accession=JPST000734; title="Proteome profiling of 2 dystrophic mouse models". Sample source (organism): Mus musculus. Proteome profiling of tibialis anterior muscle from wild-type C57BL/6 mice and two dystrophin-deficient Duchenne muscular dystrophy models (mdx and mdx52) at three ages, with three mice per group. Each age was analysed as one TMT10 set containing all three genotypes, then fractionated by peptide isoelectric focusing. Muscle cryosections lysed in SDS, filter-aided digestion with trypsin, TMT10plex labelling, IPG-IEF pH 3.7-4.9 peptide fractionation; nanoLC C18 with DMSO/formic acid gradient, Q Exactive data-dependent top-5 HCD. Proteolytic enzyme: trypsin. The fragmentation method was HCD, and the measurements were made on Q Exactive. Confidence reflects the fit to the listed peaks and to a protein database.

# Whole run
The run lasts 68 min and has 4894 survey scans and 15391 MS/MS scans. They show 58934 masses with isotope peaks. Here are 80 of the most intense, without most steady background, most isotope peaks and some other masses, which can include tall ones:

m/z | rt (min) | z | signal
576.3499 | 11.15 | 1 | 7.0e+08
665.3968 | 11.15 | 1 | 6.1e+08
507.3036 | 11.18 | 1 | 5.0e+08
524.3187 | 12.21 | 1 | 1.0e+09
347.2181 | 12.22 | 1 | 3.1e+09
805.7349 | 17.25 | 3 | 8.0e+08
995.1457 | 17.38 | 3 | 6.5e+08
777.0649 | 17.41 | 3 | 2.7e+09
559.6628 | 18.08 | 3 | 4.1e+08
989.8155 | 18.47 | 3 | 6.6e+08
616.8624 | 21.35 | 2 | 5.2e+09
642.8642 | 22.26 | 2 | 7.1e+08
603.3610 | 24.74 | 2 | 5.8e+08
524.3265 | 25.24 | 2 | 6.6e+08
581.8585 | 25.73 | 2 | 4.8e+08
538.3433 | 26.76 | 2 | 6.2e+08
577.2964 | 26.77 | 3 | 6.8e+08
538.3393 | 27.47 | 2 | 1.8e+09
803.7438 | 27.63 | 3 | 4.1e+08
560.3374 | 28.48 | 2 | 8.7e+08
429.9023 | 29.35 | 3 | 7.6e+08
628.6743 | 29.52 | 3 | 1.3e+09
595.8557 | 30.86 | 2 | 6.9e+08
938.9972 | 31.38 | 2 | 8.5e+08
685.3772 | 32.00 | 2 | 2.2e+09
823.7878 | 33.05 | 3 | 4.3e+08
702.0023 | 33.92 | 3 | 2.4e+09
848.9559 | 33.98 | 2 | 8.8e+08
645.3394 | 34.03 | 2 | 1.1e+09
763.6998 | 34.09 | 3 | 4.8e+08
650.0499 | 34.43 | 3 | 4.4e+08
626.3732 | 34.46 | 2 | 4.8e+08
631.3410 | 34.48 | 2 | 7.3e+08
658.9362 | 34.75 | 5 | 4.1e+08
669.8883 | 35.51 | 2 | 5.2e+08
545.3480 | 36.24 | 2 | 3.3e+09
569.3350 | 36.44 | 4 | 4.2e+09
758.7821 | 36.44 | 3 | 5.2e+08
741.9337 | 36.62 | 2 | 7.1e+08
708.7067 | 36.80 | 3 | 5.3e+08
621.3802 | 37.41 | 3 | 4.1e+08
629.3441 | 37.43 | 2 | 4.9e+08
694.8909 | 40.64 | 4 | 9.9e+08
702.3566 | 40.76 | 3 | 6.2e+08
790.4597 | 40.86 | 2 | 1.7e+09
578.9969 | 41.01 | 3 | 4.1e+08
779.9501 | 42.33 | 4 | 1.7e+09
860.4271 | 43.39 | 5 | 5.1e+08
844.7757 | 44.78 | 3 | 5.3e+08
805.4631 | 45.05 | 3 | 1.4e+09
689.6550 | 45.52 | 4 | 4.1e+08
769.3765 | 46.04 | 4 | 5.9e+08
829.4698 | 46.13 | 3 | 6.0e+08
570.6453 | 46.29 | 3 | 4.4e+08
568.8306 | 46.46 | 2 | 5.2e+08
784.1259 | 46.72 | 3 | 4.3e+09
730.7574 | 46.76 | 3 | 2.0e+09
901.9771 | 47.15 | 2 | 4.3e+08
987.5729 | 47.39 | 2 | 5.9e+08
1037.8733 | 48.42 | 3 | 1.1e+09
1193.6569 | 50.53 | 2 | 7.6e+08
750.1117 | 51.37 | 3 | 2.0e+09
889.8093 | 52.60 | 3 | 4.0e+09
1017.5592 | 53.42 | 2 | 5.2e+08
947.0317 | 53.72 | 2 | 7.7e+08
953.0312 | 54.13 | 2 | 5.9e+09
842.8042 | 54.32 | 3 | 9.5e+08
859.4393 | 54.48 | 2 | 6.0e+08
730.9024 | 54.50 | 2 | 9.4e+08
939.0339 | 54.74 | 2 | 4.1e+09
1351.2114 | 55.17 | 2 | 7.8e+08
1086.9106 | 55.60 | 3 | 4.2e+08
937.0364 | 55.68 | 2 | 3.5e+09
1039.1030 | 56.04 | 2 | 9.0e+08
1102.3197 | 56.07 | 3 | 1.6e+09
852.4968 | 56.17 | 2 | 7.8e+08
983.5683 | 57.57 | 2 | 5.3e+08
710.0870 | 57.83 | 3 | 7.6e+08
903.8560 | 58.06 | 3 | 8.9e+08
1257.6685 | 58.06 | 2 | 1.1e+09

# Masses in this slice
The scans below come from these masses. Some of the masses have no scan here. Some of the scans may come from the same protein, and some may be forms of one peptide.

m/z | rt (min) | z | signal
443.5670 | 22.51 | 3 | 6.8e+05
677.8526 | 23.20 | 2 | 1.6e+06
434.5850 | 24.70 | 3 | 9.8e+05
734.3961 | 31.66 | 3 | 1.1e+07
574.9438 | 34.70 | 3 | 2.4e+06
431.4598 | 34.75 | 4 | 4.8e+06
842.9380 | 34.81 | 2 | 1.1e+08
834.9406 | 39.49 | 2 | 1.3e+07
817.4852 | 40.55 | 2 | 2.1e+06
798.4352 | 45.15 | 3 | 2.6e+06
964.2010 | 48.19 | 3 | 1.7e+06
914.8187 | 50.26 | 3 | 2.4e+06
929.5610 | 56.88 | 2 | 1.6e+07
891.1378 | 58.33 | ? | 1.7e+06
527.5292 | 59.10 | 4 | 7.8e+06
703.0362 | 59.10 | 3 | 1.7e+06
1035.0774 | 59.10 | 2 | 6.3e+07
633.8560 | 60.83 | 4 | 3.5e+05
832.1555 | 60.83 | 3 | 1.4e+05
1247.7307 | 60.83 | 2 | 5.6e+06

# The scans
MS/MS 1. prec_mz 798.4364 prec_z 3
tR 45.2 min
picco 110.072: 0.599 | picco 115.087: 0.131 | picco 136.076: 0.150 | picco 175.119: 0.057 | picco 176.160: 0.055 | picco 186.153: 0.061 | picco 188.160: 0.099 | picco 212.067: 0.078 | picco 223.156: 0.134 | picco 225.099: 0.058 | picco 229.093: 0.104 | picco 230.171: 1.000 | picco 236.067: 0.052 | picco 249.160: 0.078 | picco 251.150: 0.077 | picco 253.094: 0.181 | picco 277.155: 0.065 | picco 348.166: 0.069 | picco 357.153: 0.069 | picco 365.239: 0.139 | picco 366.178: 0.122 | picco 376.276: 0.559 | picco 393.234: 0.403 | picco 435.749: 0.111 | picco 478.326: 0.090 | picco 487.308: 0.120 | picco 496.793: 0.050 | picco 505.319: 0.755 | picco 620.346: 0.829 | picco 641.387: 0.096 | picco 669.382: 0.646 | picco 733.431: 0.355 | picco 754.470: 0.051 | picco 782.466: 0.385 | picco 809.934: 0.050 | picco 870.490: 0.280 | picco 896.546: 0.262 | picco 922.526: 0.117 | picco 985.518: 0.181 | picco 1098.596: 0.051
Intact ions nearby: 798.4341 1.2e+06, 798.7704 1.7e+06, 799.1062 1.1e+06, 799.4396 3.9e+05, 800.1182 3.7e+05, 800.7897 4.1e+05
Ion assignments: y1 +K(+229.16) (376.276), y2 +E (505.319), y3 +D (620.346), y4 +I (733.431), y5 +H (870.490), y5 2+ (435.749), y6 +D (985.518), y7 +I (1098.596), b1 +(+229.16)-Y (393.234), b3 +LY (669.382), b4 +L (782.466), y2-H2O (487.308), a1 (365.239), a2 (478.326), a3 (641.387), a4 (754.470), internal-HI-CO (223.156), internal-DH-CO (225.099), internal-LY-CO (249.160), internal-HI (251.150), internal-DH (253.094), internal-LY (277.155), internal-IDH (366.178), imm(H) (110.072), imm(Y) (136.076), whole tag (230.171)
Peptide: (+229.16)-YLYLRN(+0.98)NQIDHIDEK(+229.16) 0.40; alternatively (+229.16)-YLYLRNN(+0.98)QIDHIDEK(+229.16) 0.25; alternatively (+229.16)-YLYLRNNQ(+0.98)IDHIDEK(+229.16) 0.20
From: Lumican (Lum, P51885)

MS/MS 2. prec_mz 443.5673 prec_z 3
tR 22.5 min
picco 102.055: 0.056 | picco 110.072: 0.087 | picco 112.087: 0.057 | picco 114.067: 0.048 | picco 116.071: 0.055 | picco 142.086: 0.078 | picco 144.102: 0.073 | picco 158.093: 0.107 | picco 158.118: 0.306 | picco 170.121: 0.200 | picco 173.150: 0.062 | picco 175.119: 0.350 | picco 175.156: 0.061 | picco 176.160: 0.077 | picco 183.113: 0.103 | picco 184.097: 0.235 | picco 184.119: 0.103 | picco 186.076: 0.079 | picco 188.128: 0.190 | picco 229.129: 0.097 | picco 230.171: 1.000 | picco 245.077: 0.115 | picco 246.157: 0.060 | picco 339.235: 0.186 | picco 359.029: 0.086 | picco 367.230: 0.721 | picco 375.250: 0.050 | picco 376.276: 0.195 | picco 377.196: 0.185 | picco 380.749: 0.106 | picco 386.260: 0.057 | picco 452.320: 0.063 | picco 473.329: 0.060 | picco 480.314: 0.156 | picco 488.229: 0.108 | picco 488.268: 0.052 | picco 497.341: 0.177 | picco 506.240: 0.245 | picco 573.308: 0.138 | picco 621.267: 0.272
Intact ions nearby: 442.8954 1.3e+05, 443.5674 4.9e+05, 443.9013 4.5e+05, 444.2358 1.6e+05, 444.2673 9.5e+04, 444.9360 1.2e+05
Ion assignments: y1 +R (175.119), y2 +A (246.157), y3 +M (377.196), y4 +E (506.240), y5 +D (621.267), b1 +(+229.16)-H (367.230), b1 2+ (184.119), b2 +L (480.314), y1-NH3 (158.093), y2-NH3 (229.129), y4-H2O (488.229), a1 (339.235), a2 (452.320), internal-DE (245.077), imm(E) (102.055), imm(H) (110.072), imm(R-NH3) (112.087), whole tag (230.171)
Peptide: (+229.16)-HLK(+100.02)DEMAR 0.90
From: Desmin (Des, P31001)

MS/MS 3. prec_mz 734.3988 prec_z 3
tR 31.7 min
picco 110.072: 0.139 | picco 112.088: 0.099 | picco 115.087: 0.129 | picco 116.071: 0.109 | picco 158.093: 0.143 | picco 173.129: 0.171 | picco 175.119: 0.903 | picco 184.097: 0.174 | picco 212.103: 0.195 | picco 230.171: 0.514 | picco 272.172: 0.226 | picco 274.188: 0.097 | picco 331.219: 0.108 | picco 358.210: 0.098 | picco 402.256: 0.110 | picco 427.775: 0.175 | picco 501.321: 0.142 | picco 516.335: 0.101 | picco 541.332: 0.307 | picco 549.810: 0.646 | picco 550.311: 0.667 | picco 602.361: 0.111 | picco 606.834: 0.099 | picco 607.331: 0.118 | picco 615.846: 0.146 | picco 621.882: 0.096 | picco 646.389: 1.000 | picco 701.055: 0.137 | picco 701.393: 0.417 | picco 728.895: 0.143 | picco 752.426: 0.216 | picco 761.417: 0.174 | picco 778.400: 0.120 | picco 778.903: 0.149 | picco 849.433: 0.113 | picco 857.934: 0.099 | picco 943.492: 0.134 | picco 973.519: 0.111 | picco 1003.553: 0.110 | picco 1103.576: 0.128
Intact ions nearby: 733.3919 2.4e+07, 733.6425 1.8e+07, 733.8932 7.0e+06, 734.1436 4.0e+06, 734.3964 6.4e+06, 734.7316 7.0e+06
Ion assignments: y1 +R (175.119), y2 +V (274.188), y6 (646.389), y7 +D (761.417), y9 +NK(+100.02) (1103.576), b1 +(+229.16)-T (331.219), b2 +A (402.256), b8 2+ (549.810), b9 2+ +N (606.834), b11 2+ +K(+100.02)D (778.400), y1-NH3 (158.093), y3-NH3 (358.210), b3-NH3 (541.332), b5-NH3 (752.426), internal-PN (212.103), imm(R-NH3) (112.088), whole tag (230.171), b8 2+ isotope (550.311), b9 2+ isotope (607.331), b11 2+ isotope (778.903)
Peptide: (+229.16)-TARPNITDNK(+100.02)DGTITVR 0.90
From: Filamin-C (Flnc, Q8VHX6)

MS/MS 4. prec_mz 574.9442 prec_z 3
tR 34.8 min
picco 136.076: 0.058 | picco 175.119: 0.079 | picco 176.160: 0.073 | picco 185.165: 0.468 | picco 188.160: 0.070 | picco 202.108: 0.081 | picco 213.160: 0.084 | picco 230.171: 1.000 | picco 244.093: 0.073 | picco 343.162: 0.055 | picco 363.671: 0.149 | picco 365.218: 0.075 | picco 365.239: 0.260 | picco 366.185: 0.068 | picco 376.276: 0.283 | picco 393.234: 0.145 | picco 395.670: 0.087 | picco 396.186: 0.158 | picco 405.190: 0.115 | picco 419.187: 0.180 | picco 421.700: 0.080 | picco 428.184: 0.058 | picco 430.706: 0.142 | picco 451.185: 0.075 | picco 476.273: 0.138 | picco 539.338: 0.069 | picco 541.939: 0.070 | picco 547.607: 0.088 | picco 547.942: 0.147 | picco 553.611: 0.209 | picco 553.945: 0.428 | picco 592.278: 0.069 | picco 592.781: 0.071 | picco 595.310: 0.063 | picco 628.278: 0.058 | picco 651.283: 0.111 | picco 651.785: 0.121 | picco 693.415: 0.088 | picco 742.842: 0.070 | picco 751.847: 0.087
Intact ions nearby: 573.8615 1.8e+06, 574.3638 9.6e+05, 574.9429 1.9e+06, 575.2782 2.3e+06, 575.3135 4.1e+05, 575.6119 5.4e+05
Ion assignments: y1 +K(+229.16) (376.276), y2 +Y (539.338), y4 +GP (693.415), y5 2+ +E(+37.95) (430.706), y8 2+ +PPE (592.278), b1 +(+229.16)-Y (393.234), y5-H2O 2+ (421.700), b2-CH4SO (476.273), a1 (365.239), p-CH4SO 3+ (553.611), imm(Y) (136.076), whole tag (230.171), y8 2+ isotope (592.781)
Peptide: (+229.16)-YM(+15.99)PPEEGPYK(+229.16) with a calcium ion in place of two protons (+37.947 Da) (unlocalised) 0.85
From: Filamin-C (Flnc, Q8VHX6)

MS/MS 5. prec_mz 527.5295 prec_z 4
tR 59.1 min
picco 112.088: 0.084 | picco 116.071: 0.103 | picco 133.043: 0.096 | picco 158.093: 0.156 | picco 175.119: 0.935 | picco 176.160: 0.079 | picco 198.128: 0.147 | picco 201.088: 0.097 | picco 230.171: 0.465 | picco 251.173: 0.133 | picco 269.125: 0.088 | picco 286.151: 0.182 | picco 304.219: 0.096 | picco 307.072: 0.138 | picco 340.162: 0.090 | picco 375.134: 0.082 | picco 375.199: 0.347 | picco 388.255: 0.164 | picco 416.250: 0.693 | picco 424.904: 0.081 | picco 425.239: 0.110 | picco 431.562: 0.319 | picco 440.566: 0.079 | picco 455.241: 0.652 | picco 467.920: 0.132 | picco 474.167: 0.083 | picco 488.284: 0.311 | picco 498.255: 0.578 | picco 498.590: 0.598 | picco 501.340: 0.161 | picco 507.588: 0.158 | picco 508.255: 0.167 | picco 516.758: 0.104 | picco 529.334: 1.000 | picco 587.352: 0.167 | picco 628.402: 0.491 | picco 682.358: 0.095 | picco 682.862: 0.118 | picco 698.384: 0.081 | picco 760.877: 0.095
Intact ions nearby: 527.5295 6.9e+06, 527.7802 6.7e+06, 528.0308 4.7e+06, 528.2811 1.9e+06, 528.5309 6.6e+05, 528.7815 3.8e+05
Ion assignments: y1 +R (175.119), y3 +AE (375.199), y4 +I (488.284), y5 +V (587.352), b1 +(+229.16)-W (416.250), b2 +L (529.334), b3 +V (628.402), y1-NH3 (158.093), y2-H2O (286.151), a1 (388.255), a2 (501.340), internal-AE (201.088), internal-NPG (269.125), imm(R-NH3) (112.088), imm(C(cam)) (133.043), whole tag (230.171)
Peptide: (+229.16)-WLVLC(+57.02)NPGLAEVIAER, carrying a calcium ion in place of two protons (+37.947 Da) at an undetermined site 0.40
From: Glycogen phosphorylase, muscle form (Pygm, Q9WUB3), if the peptide is right

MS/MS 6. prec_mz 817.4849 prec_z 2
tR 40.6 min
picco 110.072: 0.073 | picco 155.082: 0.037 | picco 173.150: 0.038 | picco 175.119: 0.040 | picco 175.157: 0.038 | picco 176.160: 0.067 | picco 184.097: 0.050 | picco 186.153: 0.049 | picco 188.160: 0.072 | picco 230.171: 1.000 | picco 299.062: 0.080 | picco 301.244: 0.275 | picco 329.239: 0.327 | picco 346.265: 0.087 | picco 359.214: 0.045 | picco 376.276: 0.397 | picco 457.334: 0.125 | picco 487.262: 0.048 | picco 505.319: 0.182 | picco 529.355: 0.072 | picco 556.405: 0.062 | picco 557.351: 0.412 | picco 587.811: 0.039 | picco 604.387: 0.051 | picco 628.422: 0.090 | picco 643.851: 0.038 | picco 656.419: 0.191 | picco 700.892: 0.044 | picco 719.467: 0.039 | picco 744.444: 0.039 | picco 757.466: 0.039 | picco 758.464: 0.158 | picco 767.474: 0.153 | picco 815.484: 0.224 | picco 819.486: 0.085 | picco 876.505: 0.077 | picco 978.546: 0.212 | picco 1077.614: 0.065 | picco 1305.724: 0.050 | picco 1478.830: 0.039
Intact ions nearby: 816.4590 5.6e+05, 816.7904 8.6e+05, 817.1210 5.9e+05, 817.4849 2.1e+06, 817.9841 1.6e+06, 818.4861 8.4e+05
Ion assignments: y1 +K(+229.16) (376.276), y2 +E (505.319), y3 +V (604.387), y5 +PG (758.464), y6 +G (815.484), y7 +Y (978.546), y8 +V (1077.614), y9 +K(+100.02) (1305.724), b1 +(+229.16)-V (329.239), b2 +K(+100.02) (557.351), b3 +V (656.419), b4 +Y (819.486), b5 +G (876.505), a1 (301.244), a2 (529.355), a3 (628.422), internal-GP (155.082), whole tag (230.171)
Peptide: (+229.16)-VK(+100.02)VYGPGVEK(+229.16) 0.90
From: Filamin-C (Flnc, Q8VHX6)

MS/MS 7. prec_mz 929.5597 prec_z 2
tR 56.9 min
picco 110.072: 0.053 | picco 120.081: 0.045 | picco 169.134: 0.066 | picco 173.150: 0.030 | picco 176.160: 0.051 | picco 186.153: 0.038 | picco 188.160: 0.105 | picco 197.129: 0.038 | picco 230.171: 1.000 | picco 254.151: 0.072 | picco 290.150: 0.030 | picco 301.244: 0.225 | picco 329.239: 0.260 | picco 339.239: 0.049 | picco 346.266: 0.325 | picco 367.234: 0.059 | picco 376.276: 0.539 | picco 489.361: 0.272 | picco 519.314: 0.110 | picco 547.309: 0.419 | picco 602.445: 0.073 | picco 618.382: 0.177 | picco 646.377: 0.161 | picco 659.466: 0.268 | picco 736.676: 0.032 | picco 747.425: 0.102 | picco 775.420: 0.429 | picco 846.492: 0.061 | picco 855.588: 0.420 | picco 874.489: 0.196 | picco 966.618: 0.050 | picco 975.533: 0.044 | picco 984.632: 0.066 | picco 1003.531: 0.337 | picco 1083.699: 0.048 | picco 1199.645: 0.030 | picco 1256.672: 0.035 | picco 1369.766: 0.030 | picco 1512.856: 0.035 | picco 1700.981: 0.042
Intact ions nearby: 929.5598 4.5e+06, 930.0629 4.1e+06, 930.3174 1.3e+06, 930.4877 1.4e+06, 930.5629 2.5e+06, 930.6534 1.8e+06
Ion assignments: y1 +K(+229.16) (376.276), y2 +L (489.361), y3 +L (602.445), y4 +G (659.466), y6 +PV (855.588), y7 +E (984.632), y8 +V (1083.699), b1 +(+229.16)-V (329.239), b2 +W(+31.99) (547.309), b3 +V (646.377), b4 +E (775.420), b5 +V (874.489), b6 +E (1003.531), b8 +PV (1199.645), b9 +G (1256.672), b10 +L (1369.766), y7-H2O (966.618), y11-NH3 (1512.856), a1 (301.244), a2 (519.314), a3 (618.382), a4 (747.425), a5 (846.492), a6 (975.533), internal-PV-CO (169.134), internal-PV (197.129), internal-PVG (254.151), internal-PVGL (367.234), whole tag (230.171)
Peptide: (+229.16)-VW(+31.99)VEVEPVGLLK(+229.16) 0.90
From: Cell surface glycoprotein MUC18 (Mcam, Q8R2Y2)

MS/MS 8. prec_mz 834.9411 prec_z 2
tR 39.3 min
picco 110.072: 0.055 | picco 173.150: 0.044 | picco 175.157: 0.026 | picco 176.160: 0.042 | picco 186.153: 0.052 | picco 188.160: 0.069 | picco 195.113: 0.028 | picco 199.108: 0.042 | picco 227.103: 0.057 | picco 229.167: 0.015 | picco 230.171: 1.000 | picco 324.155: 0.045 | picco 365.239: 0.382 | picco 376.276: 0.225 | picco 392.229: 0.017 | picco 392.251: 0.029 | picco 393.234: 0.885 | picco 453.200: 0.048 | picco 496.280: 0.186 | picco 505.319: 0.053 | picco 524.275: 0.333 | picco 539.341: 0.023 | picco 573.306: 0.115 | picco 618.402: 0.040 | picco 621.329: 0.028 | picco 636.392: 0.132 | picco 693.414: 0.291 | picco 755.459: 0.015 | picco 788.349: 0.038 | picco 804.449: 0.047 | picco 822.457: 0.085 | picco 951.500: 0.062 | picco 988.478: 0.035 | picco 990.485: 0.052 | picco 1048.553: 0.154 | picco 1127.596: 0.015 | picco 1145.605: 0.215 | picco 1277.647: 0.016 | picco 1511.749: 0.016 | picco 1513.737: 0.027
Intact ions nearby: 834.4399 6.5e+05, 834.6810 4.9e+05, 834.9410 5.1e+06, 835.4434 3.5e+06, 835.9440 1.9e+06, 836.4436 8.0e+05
Relative to scan 4, the neutral mass is about 53.94 Da lighter. The peaks in common include scan 4's b1, y1, y2 and y4.
Ion assignments: y1 +K(+229.16) (376.276), y2 +Y (539.341), y3 +P (636.392), y4 +G (693.414), y5 +E (822.457), y6 +E (951.500), y7 +P (1048.553), y8 +P (1145.605), y8 2+ (573.306), b1 +(+229.16)-Y (393.234), b2 +M (524.275), b3 +P (621.329), y5-H2O (804.449), y8-H2O (1127.596), a1 (365.239), a2 (496.280), internal-PP (195.113), internal-PE-CO (199.108), internal-PE (227.103), internal-PPE (324.155), internal-PPEE (453.200), whole tag (230.171)
Peptide: (+229.16)-YMPPEEGPYK(+229.16) 0.99
From: Filamin-C (Flnc, Q8VHX6)

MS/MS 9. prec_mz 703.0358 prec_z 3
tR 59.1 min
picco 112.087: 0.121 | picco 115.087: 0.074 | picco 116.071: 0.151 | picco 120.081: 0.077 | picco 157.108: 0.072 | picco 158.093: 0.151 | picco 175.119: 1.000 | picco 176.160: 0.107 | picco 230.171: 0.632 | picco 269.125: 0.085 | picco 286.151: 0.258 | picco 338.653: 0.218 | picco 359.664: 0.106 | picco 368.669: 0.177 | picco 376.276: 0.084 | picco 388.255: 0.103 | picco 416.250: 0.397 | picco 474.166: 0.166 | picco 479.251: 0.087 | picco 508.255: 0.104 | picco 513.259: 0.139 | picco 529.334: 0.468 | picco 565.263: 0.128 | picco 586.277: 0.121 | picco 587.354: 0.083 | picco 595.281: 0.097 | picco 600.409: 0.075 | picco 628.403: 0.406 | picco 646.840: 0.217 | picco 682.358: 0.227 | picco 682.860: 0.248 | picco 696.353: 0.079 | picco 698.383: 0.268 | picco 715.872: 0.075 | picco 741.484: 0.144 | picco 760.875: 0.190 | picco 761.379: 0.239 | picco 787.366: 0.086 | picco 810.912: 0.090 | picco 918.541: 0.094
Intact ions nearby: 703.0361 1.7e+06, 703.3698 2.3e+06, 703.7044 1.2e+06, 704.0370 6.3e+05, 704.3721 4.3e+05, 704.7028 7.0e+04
Ion assignments: y1 +R (175.119), y5 (587.354), b1 +(+229.16)-W (416.250), b2 +L (529.334), b3 +V (628.403), b4 +L (741.484), y1-H2O (157.108), y1-NH3 (158.093), y2-H2O (286.151), y6-H2O 2+ (368.669), y11-NH3 2+ (595.281), a1 (388.255), a3 (600.409), internal-NPG (269.125), imm(R-NH3) (112.087), whole tag (230.171)
Peptide: (+229.16)-WLVLC(+57.02)NPGLAEVIAER with a calcium ion in place of two protons (+37.947 Da) (unlocalised) 0.40
From: Glycogen phosphorylase, muscle form (Pygm, Q9WUB3), if the peptide is right

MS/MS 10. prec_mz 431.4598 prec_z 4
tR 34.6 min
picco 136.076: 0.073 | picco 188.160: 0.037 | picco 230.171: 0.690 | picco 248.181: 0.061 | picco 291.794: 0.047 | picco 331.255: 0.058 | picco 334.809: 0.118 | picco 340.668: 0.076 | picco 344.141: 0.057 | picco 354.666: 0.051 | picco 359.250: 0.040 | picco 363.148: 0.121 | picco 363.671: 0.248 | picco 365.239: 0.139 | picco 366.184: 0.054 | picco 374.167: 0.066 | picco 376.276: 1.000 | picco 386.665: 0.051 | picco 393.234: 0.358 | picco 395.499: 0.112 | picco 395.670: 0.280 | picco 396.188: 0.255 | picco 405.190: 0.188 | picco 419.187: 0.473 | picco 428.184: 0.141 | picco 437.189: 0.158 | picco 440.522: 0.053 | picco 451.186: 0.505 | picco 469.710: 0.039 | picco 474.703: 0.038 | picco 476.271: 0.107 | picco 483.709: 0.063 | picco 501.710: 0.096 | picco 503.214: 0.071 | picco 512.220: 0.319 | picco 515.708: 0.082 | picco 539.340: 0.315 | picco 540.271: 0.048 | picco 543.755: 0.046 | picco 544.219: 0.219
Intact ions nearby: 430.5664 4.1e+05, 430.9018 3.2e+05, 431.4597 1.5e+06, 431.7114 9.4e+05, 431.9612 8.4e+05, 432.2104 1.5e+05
The same neutral mass as scan 4, at another charge and at about the same time. A modification may sit on another residue here, which would move the fragments between the two sites. Shared peaks include scan 4's b1, y1 and y2.
Ion assignments: y1 +K(+229.16) (376.276), y2 +Y (539.340), y7 2+ (543.755), b1 +(+229.16)-Y (393.234), b2 +M(+15.99) (540.271), y1-NH3 (359.250), b2-CH4SO (476.271), a1 (365.239), imm(Y) (136.076), whole tag (230.171)
Peptide: (+229.16)-YM(+15.99)PPEEGPYK(+229.16) with a calcium ion in place of two protons (+37.947 Da); the site is not settled 0.90
From: Filamin-C (Flnc, Q8VHX6)

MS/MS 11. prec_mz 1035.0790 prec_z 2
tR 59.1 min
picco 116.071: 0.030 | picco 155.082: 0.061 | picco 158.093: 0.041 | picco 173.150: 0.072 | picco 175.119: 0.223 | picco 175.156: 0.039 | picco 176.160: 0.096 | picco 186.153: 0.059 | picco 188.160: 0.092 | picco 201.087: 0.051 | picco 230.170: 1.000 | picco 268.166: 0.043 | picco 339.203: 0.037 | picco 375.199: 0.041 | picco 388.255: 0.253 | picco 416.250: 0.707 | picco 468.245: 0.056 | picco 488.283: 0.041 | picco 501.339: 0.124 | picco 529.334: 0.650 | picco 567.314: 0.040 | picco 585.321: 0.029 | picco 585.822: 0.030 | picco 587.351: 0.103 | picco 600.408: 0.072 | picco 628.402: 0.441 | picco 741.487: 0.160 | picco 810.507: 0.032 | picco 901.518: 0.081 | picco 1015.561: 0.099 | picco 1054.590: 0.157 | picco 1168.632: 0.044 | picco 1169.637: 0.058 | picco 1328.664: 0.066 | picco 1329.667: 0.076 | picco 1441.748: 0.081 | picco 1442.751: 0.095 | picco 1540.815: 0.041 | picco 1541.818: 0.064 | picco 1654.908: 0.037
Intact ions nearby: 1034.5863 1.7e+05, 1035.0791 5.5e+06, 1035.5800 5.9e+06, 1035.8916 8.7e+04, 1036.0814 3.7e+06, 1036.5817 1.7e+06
Ion assignments: y1 +R (175.119), y3 +AE (375.199), y4 +I (488.283), y5 +V (587.351), y10 (1054.590), y11 +N (1168.632), y12 +C(+57.02) (1328.664), y13 +L (1441.748), y14 +V (1540.815), b1 +(+229.16)-W (416.250), b2 +L (529.334), b3 +V (628.402), b4 +L (741.487), b5 +C(+57.02) (901.518), b6 +N (1015.561), b8 +PG (1169.637), y1-NH3 (158.093), a1 (388.255), a2 (501.339), a3 (600.408), internal-PG (155.082), internal-AE (201.087), internal-PGL (268.166), internal-PGLA (339.203), internal-PGLAE (468.245), internal-PGLAEV (567.314), whole tag (230.170), y12 isotope (1329.667), y13 isotope (1442.751), y14 isotope (1541.818)
Peptide: (+229.16)-WLVLC(+57.02)NPGLAEVIAER 0.99
From: Glycogen phosphorylase, muscle form (Pygm, Q9WUB3)

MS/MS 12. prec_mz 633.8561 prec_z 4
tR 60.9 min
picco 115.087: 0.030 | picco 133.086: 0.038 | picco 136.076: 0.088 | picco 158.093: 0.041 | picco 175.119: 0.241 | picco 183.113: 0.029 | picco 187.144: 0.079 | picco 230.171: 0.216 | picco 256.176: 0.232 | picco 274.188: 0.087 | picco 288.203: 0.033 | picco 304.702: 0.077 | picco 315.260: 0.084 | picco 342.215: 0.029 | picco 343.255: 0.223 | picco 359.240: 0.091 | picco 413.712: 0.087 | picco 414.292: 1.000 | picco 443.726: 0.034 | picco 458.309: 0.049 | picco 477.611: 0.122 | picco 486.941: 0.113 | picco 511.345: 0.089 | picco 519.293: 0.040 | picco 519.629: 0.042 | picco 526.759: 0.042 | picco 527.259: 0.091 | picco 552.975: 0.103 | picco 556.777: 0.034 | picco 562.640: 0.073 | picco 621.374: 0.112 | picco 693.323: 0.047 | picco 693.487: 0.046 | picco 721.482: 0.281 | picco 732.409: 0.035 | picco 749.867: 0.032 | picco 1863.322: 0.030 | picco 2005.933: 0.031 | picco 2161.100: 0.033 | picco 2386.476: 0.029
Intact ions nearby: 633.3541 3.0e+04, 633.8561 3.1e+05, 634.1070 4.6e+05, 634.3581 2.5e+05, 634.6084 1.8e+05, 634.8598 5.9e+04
Ion assignments: y1 +R (175.119), y2 +L (288.203), y3 +A (359.240), y4 +V (458.309), y5 +Y (621.374), y9 2+ (556.777), y12 2+ +SGE (693.323), y13 2+ +L (749.867), b1 +(+229.16)-L (343.255), b2 +A (414.292), b3 +P (511.345), b5 +PL (721.482), y1-NH3 (158.093), y3-NH3 (342.215), y6-NH3 (732.409), a1 (315.260), a5 (693.487), imm(Y) (136.076), whole tag (230.171)
Peptide: (+229.16)-LAPPLVTLLSGEPEVQYVALR with a calcium ion in place of two protons (+37.947 Da); the site is not settled 0.90
From: AP-2 complex subunit beta (Ap2b1, Q9DBG3)

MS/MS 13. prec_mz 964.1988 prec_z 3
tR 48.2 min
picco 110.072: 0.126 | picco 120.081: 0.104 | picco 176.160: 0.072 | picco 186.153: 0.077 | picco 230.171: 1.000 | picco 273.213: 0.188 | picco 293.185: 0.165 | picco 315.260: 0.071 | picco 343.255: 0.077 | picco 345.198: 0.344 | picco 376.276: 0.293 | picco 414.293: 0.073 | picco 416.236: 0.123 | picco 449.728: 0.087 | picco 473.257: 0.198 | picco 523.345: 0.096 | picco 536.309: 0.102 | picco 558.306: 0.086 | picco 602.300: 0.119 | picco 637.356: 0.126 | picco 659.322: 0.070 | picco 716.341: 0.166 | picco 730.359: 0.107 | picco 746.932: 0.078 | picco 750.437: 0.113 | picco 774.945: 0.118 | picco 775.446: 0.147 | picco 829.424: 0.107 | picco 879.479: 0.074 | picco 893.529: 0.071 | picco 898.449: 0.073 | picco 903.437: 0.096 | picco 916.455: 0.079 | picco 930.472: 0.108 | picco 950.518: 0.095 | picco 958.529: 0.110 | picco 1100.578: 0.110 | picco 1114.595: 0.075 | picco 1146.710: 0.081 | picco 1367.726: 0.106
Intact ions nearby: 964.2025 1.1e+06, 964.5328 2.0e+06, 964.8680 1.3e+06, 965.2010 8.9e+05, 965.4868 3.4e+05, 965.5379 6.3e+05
Ion assignments: y1 +K(+229.16) (376.276), y2 +C(+57.02) (536.309), y3 +T (637.356), y4 +I (750.437), y5 +E (879.479), y6 +A (950.518), y10 2+ (774.945), b1 +(+229.16)-D (345.198), b2 +A (416.236), b3 +G (473.257), b4 +E (602.300), b5 +G (659.322), b6 +G (716.341), b7 +L (829.424), b8 +S (916.455), b10 +LA (1100.578), b8-H2O (898.449), p-NH3 3+ (958.529), whole tag (230.171), y10 2+ isotope (775.446)
Peptide: (+229.16)-DAGEGGLSLAVE(+14.02)GPSK(+229.16)AEITC(+57.02)K(+229.16) 0.85
From: Filamin-C (Flnc, Q8VHX6)

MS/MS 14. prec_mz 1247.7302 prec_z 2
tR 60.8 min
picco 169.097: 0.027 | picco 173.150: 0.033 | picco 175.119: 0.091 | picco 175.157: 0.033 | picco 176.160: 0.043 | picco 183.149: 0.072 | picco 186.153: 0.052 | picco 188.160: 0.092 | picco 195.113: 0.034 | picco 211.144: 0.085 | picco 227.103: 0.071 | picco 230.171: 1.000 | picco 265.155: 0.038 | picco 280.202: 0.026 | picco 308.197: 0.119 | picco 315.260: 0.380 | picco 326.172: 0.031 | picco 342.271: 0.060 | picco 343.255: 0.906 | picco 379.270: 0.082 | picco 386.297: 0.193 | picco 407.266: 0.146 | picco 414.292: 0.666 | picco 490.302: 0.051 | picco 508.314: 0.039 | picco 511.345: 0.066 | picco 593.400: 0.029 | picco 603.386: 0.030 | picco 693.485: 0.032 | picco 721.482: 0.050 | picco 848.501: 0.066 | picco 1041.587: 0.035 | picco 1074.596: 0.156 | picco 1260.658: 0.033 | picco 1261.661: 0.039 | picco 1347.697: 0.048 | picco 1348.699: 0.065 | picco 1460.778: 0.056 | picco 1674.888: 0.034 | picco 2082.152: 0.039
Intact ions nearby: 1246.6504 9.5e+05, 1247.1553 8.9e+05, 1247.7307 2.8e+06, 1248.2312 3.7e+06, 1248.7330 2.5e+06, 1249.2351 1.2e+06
Compared with scan 12, the neutral mass is about 37.95 Da lighter. The peaks in common include that scan's b1, b2, b3, b5 and y1.
Ion assignments: y1 +R (175.119), y7 (848.501), y9 +PE (1074.596), y11 +GE (1260.658), y12 +S (1347.697), y13 +L (1460.778), b1 +(+229.16)-L (343.255), b2 +A (414.292), b3 +P (511.345), b5 +PL (721.482), a1 (315.260), a2 (386.297), a5 (693.485), internal-AP (169.097), internal-PL-CO (183.149), internal-PP (195.113), internal-PL (211.144), internal-EP (227.103), internal-PPL (308.197), internal-PEV (326.172), internal-PPLV (407.266), internal-PPLVT (508.314), whole tag (230.171), y11 isotope (1261.661), y12 isotope (1348.699)
Peptide: (+229.16)-LAPPLVTLLSGEPEVQYVALR 0.99
From: AP-2 complex subunit beta (Ap2b1, Q9DBG3)

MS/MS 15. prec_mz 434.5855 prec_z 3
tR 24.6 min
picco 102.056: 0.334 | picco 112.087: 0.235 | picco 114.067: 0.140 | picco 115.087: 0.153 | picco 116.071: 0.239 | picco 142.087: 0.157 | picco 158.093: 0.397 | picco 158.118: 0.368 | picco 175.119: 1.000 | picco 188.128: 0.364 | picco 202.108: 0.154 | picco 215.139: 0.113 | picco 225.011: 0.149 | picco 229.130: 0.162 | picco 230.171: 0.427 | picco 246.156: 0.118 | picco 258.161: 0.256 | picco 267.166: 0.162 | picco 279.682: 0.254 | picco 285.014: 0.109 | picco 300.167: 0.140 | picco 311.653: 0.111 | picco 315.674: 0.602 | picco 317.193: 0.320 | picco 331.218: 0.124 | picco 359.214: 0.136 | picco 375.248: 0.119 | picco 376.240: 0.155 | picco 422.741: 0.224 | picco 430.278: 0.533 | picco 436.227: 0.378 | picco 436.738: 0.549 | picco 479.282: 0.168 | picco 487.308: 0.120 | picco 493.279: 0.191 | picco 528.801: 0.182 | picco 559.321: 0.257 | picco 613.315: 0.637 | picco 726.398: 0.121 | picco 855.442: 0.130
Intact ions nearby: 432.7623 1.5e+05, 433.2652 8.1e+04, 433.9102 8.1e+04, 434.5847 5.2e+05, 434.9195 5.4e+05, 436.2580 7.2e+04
Ion assignments: y1 +R (175.119), y2 +A (246.156), y3 +A (317.193), y4 +L (430.278), y5 +E (559.321), b1 +(+229.16)-E (359.214), b2 2+ +R (258.161), b3 2+ +D (315.674), b5 2+ +LE (436.738), b6 2+ +L (493.279), b7 2+ +A (528.801), y1-NH3 (158.093), y2-NH3 (229.130), y3-NH3 (300.167), b3-NH3 (613.315), b4-NH3 (726.398), b5-NH3 (855.442), a1 (331.218), imm(E) (102.056), imm(R-NH3) (112.087), whole tag (230.171)
Peptide: (+229.16)-ERDLELAAR 0.99
From: Trafficking kinesin-binding protein 1 (Trak1, Q6PD31)

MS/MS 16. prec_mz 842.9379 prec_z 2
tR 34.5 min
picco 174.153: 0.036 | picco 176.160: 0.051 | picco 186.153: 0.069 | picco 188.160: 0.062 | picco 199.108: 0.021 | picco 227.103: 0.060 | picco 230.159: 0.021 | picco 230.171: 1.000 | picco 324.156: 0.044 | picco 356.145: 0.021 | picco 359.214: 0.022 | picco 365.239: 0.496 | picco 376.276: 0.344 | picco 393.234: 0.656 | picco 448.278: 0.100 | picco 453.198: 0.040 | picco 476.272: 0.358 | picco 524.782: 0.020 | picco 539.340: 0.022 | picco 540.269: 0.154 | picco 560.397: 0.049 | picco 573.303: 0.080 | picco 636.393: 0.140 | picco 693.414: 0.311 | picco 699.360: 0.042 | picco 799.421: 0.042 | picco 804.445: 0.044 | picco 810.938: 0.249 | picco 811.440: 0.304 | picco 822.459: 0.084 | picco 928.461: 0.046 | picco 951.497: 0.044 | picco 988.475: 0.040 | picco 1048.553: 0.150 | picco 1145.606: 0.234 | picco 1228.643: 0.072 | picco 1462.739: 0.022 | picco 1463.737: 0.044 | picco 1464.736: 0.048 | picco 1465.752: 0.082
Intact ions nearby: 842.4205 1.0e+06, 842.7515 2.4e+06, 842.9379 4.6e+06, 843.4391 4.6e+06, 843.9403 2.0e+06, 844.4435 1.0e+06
Against scan 8, this peptide measures about 15.99 Da heavier. The peaks in common include that scan's y2, y3, y4, y5, y6, y7, y8 and y8 2+. Moved by the same mass: that scan's b2 to 540.269.
Ion assignments: y1 +K(+229.16) (376.276), y2 +Y (539.340), y3 +P (636.393), y4 +G (693.414), y5 +E (822.459), y6 +E (951.497), y7 +P (1048.553), y7 2+ (524.782), y8 +P (1145.606), y8 2+ (573.303), b1 +(+229.16)-Y (393.234), b2 +M(+15.99) (540.269), y5-H2O (804.445), y9-CH4SO (1228.643), b2-CH4SO (476.272), b5-CH4SO (799.421), b6-CH4SO (928.461), a1 (365.239), p-CH4SO 2+ (810.938), internal-PE-CO (199.108), internal-PE (227.103), internal-PPE (324.156), internal-PEE (356.145), internal-PPEE (453.198), whole tag (230.171), p-CH4SO 2+ isotope (811.440)
Peptide: (+229.16)-YM(+15.99)PPEEGPYK(+229.16) 0.99
From: Filamin-C (Flnc, Q8VHX6)

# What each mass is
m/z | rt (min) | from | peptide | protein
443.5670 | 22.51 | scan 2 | (+229.16)-HLK(+100.02)DEMAR | Des
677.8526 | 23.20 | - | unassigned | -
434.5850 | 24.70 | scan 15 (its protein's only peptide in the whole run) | (+229.16)-ERDLELAAR | Trak1 (rests on one peptide)
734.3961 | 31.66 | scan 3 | (+229.16)-TARPNITDNK(+100.02)DGTITVR | Flnc
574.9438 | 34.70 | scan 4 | (+229.16)-YM(+15.99)PPEEGPYK(+229.16) with a calcium ion in place of two protons (+37.947 Da); the site is not settled | Flnc
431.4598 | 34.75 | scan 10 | (+229.16)-YM(+15.99)PPEEGPYK(+229.16), carrying a calcium ion in place of two protons (+37.947 Da) at an undetermined site | Flnc
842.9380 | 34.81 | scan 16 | (+229.16)-YM(+15.99)PPEEGPYK(+229.16) | Flnc
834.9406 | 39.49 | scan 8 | (+229.16)-YMPPEEGPYK(+229.16) | Flnc
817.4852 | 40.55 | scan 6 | (+229.16)-VK(+100.02)VYGPGVEK(+229.16) | Flnc
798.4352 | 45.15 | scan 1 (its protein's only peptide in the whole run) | (+229.16)-YLYLRN(+0.98)NQIDHIDEK(+229.16) (uncertain) | Lum (rests on one peptide)
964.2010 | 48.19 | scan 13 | (+229.16)-DAGEGGLSLAVE(+14.02)GPSK(+229.16)AEITC(+57.02)K(+229.16) | Flnc
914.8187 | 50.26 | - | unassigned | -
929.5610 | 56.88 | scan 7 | (+229.16)-VW(+31.99)VEVEPVGLLK(+229.16) | Mcam
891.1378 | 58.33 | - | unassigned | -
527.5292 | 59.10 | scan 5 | (+229.16)-WLVLC(+57.02)NPGLAEVIAER + a calcium ion in place of two protons (+37.947 Da) (site open) (only a guess) | Pygm, if the peptide is right
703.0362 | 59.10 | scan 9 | (+229.16)-WLVLC(+57.02)NPGLAEVIAER + a calcium ion in place of two protons (+37.947 Da) (site open) (only a guess) | Pygm, if the peptide is right
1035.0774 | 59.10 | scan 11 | (+229.16)-WLVLC(+57.02)NPGLAEVIAER | Pygm
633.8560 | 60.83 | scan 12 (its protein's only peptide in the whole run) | (+229.16)-LAPPLVTLLSGEPEVQYVALR with a calcium ion in place of two protons (+37.947 Da) (unlocalised) | Ap2b1 (rests on one peptide)
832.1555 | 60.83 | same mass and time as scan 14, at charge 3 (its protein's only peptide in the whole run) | (+229.16)-LAPPLVTLLSGEPEVQYVALR | Ap2b1 (rests on one peptide)
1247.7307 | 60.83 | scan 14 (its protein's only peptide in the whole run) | (+229.16)-LAPPLVTLLSGEPEVQYVALR | Ap2b1 (rests on one peptide)

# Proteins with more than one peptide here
- Scans 3, 4, 6, 8, 10, 13 and 16: 4 peptides of Filamin-C (Flnc, Q8VHX6). These scans cover residues 768-777, 1029-1038, 1810-1826 and 1887-1908 of its 2726 residues.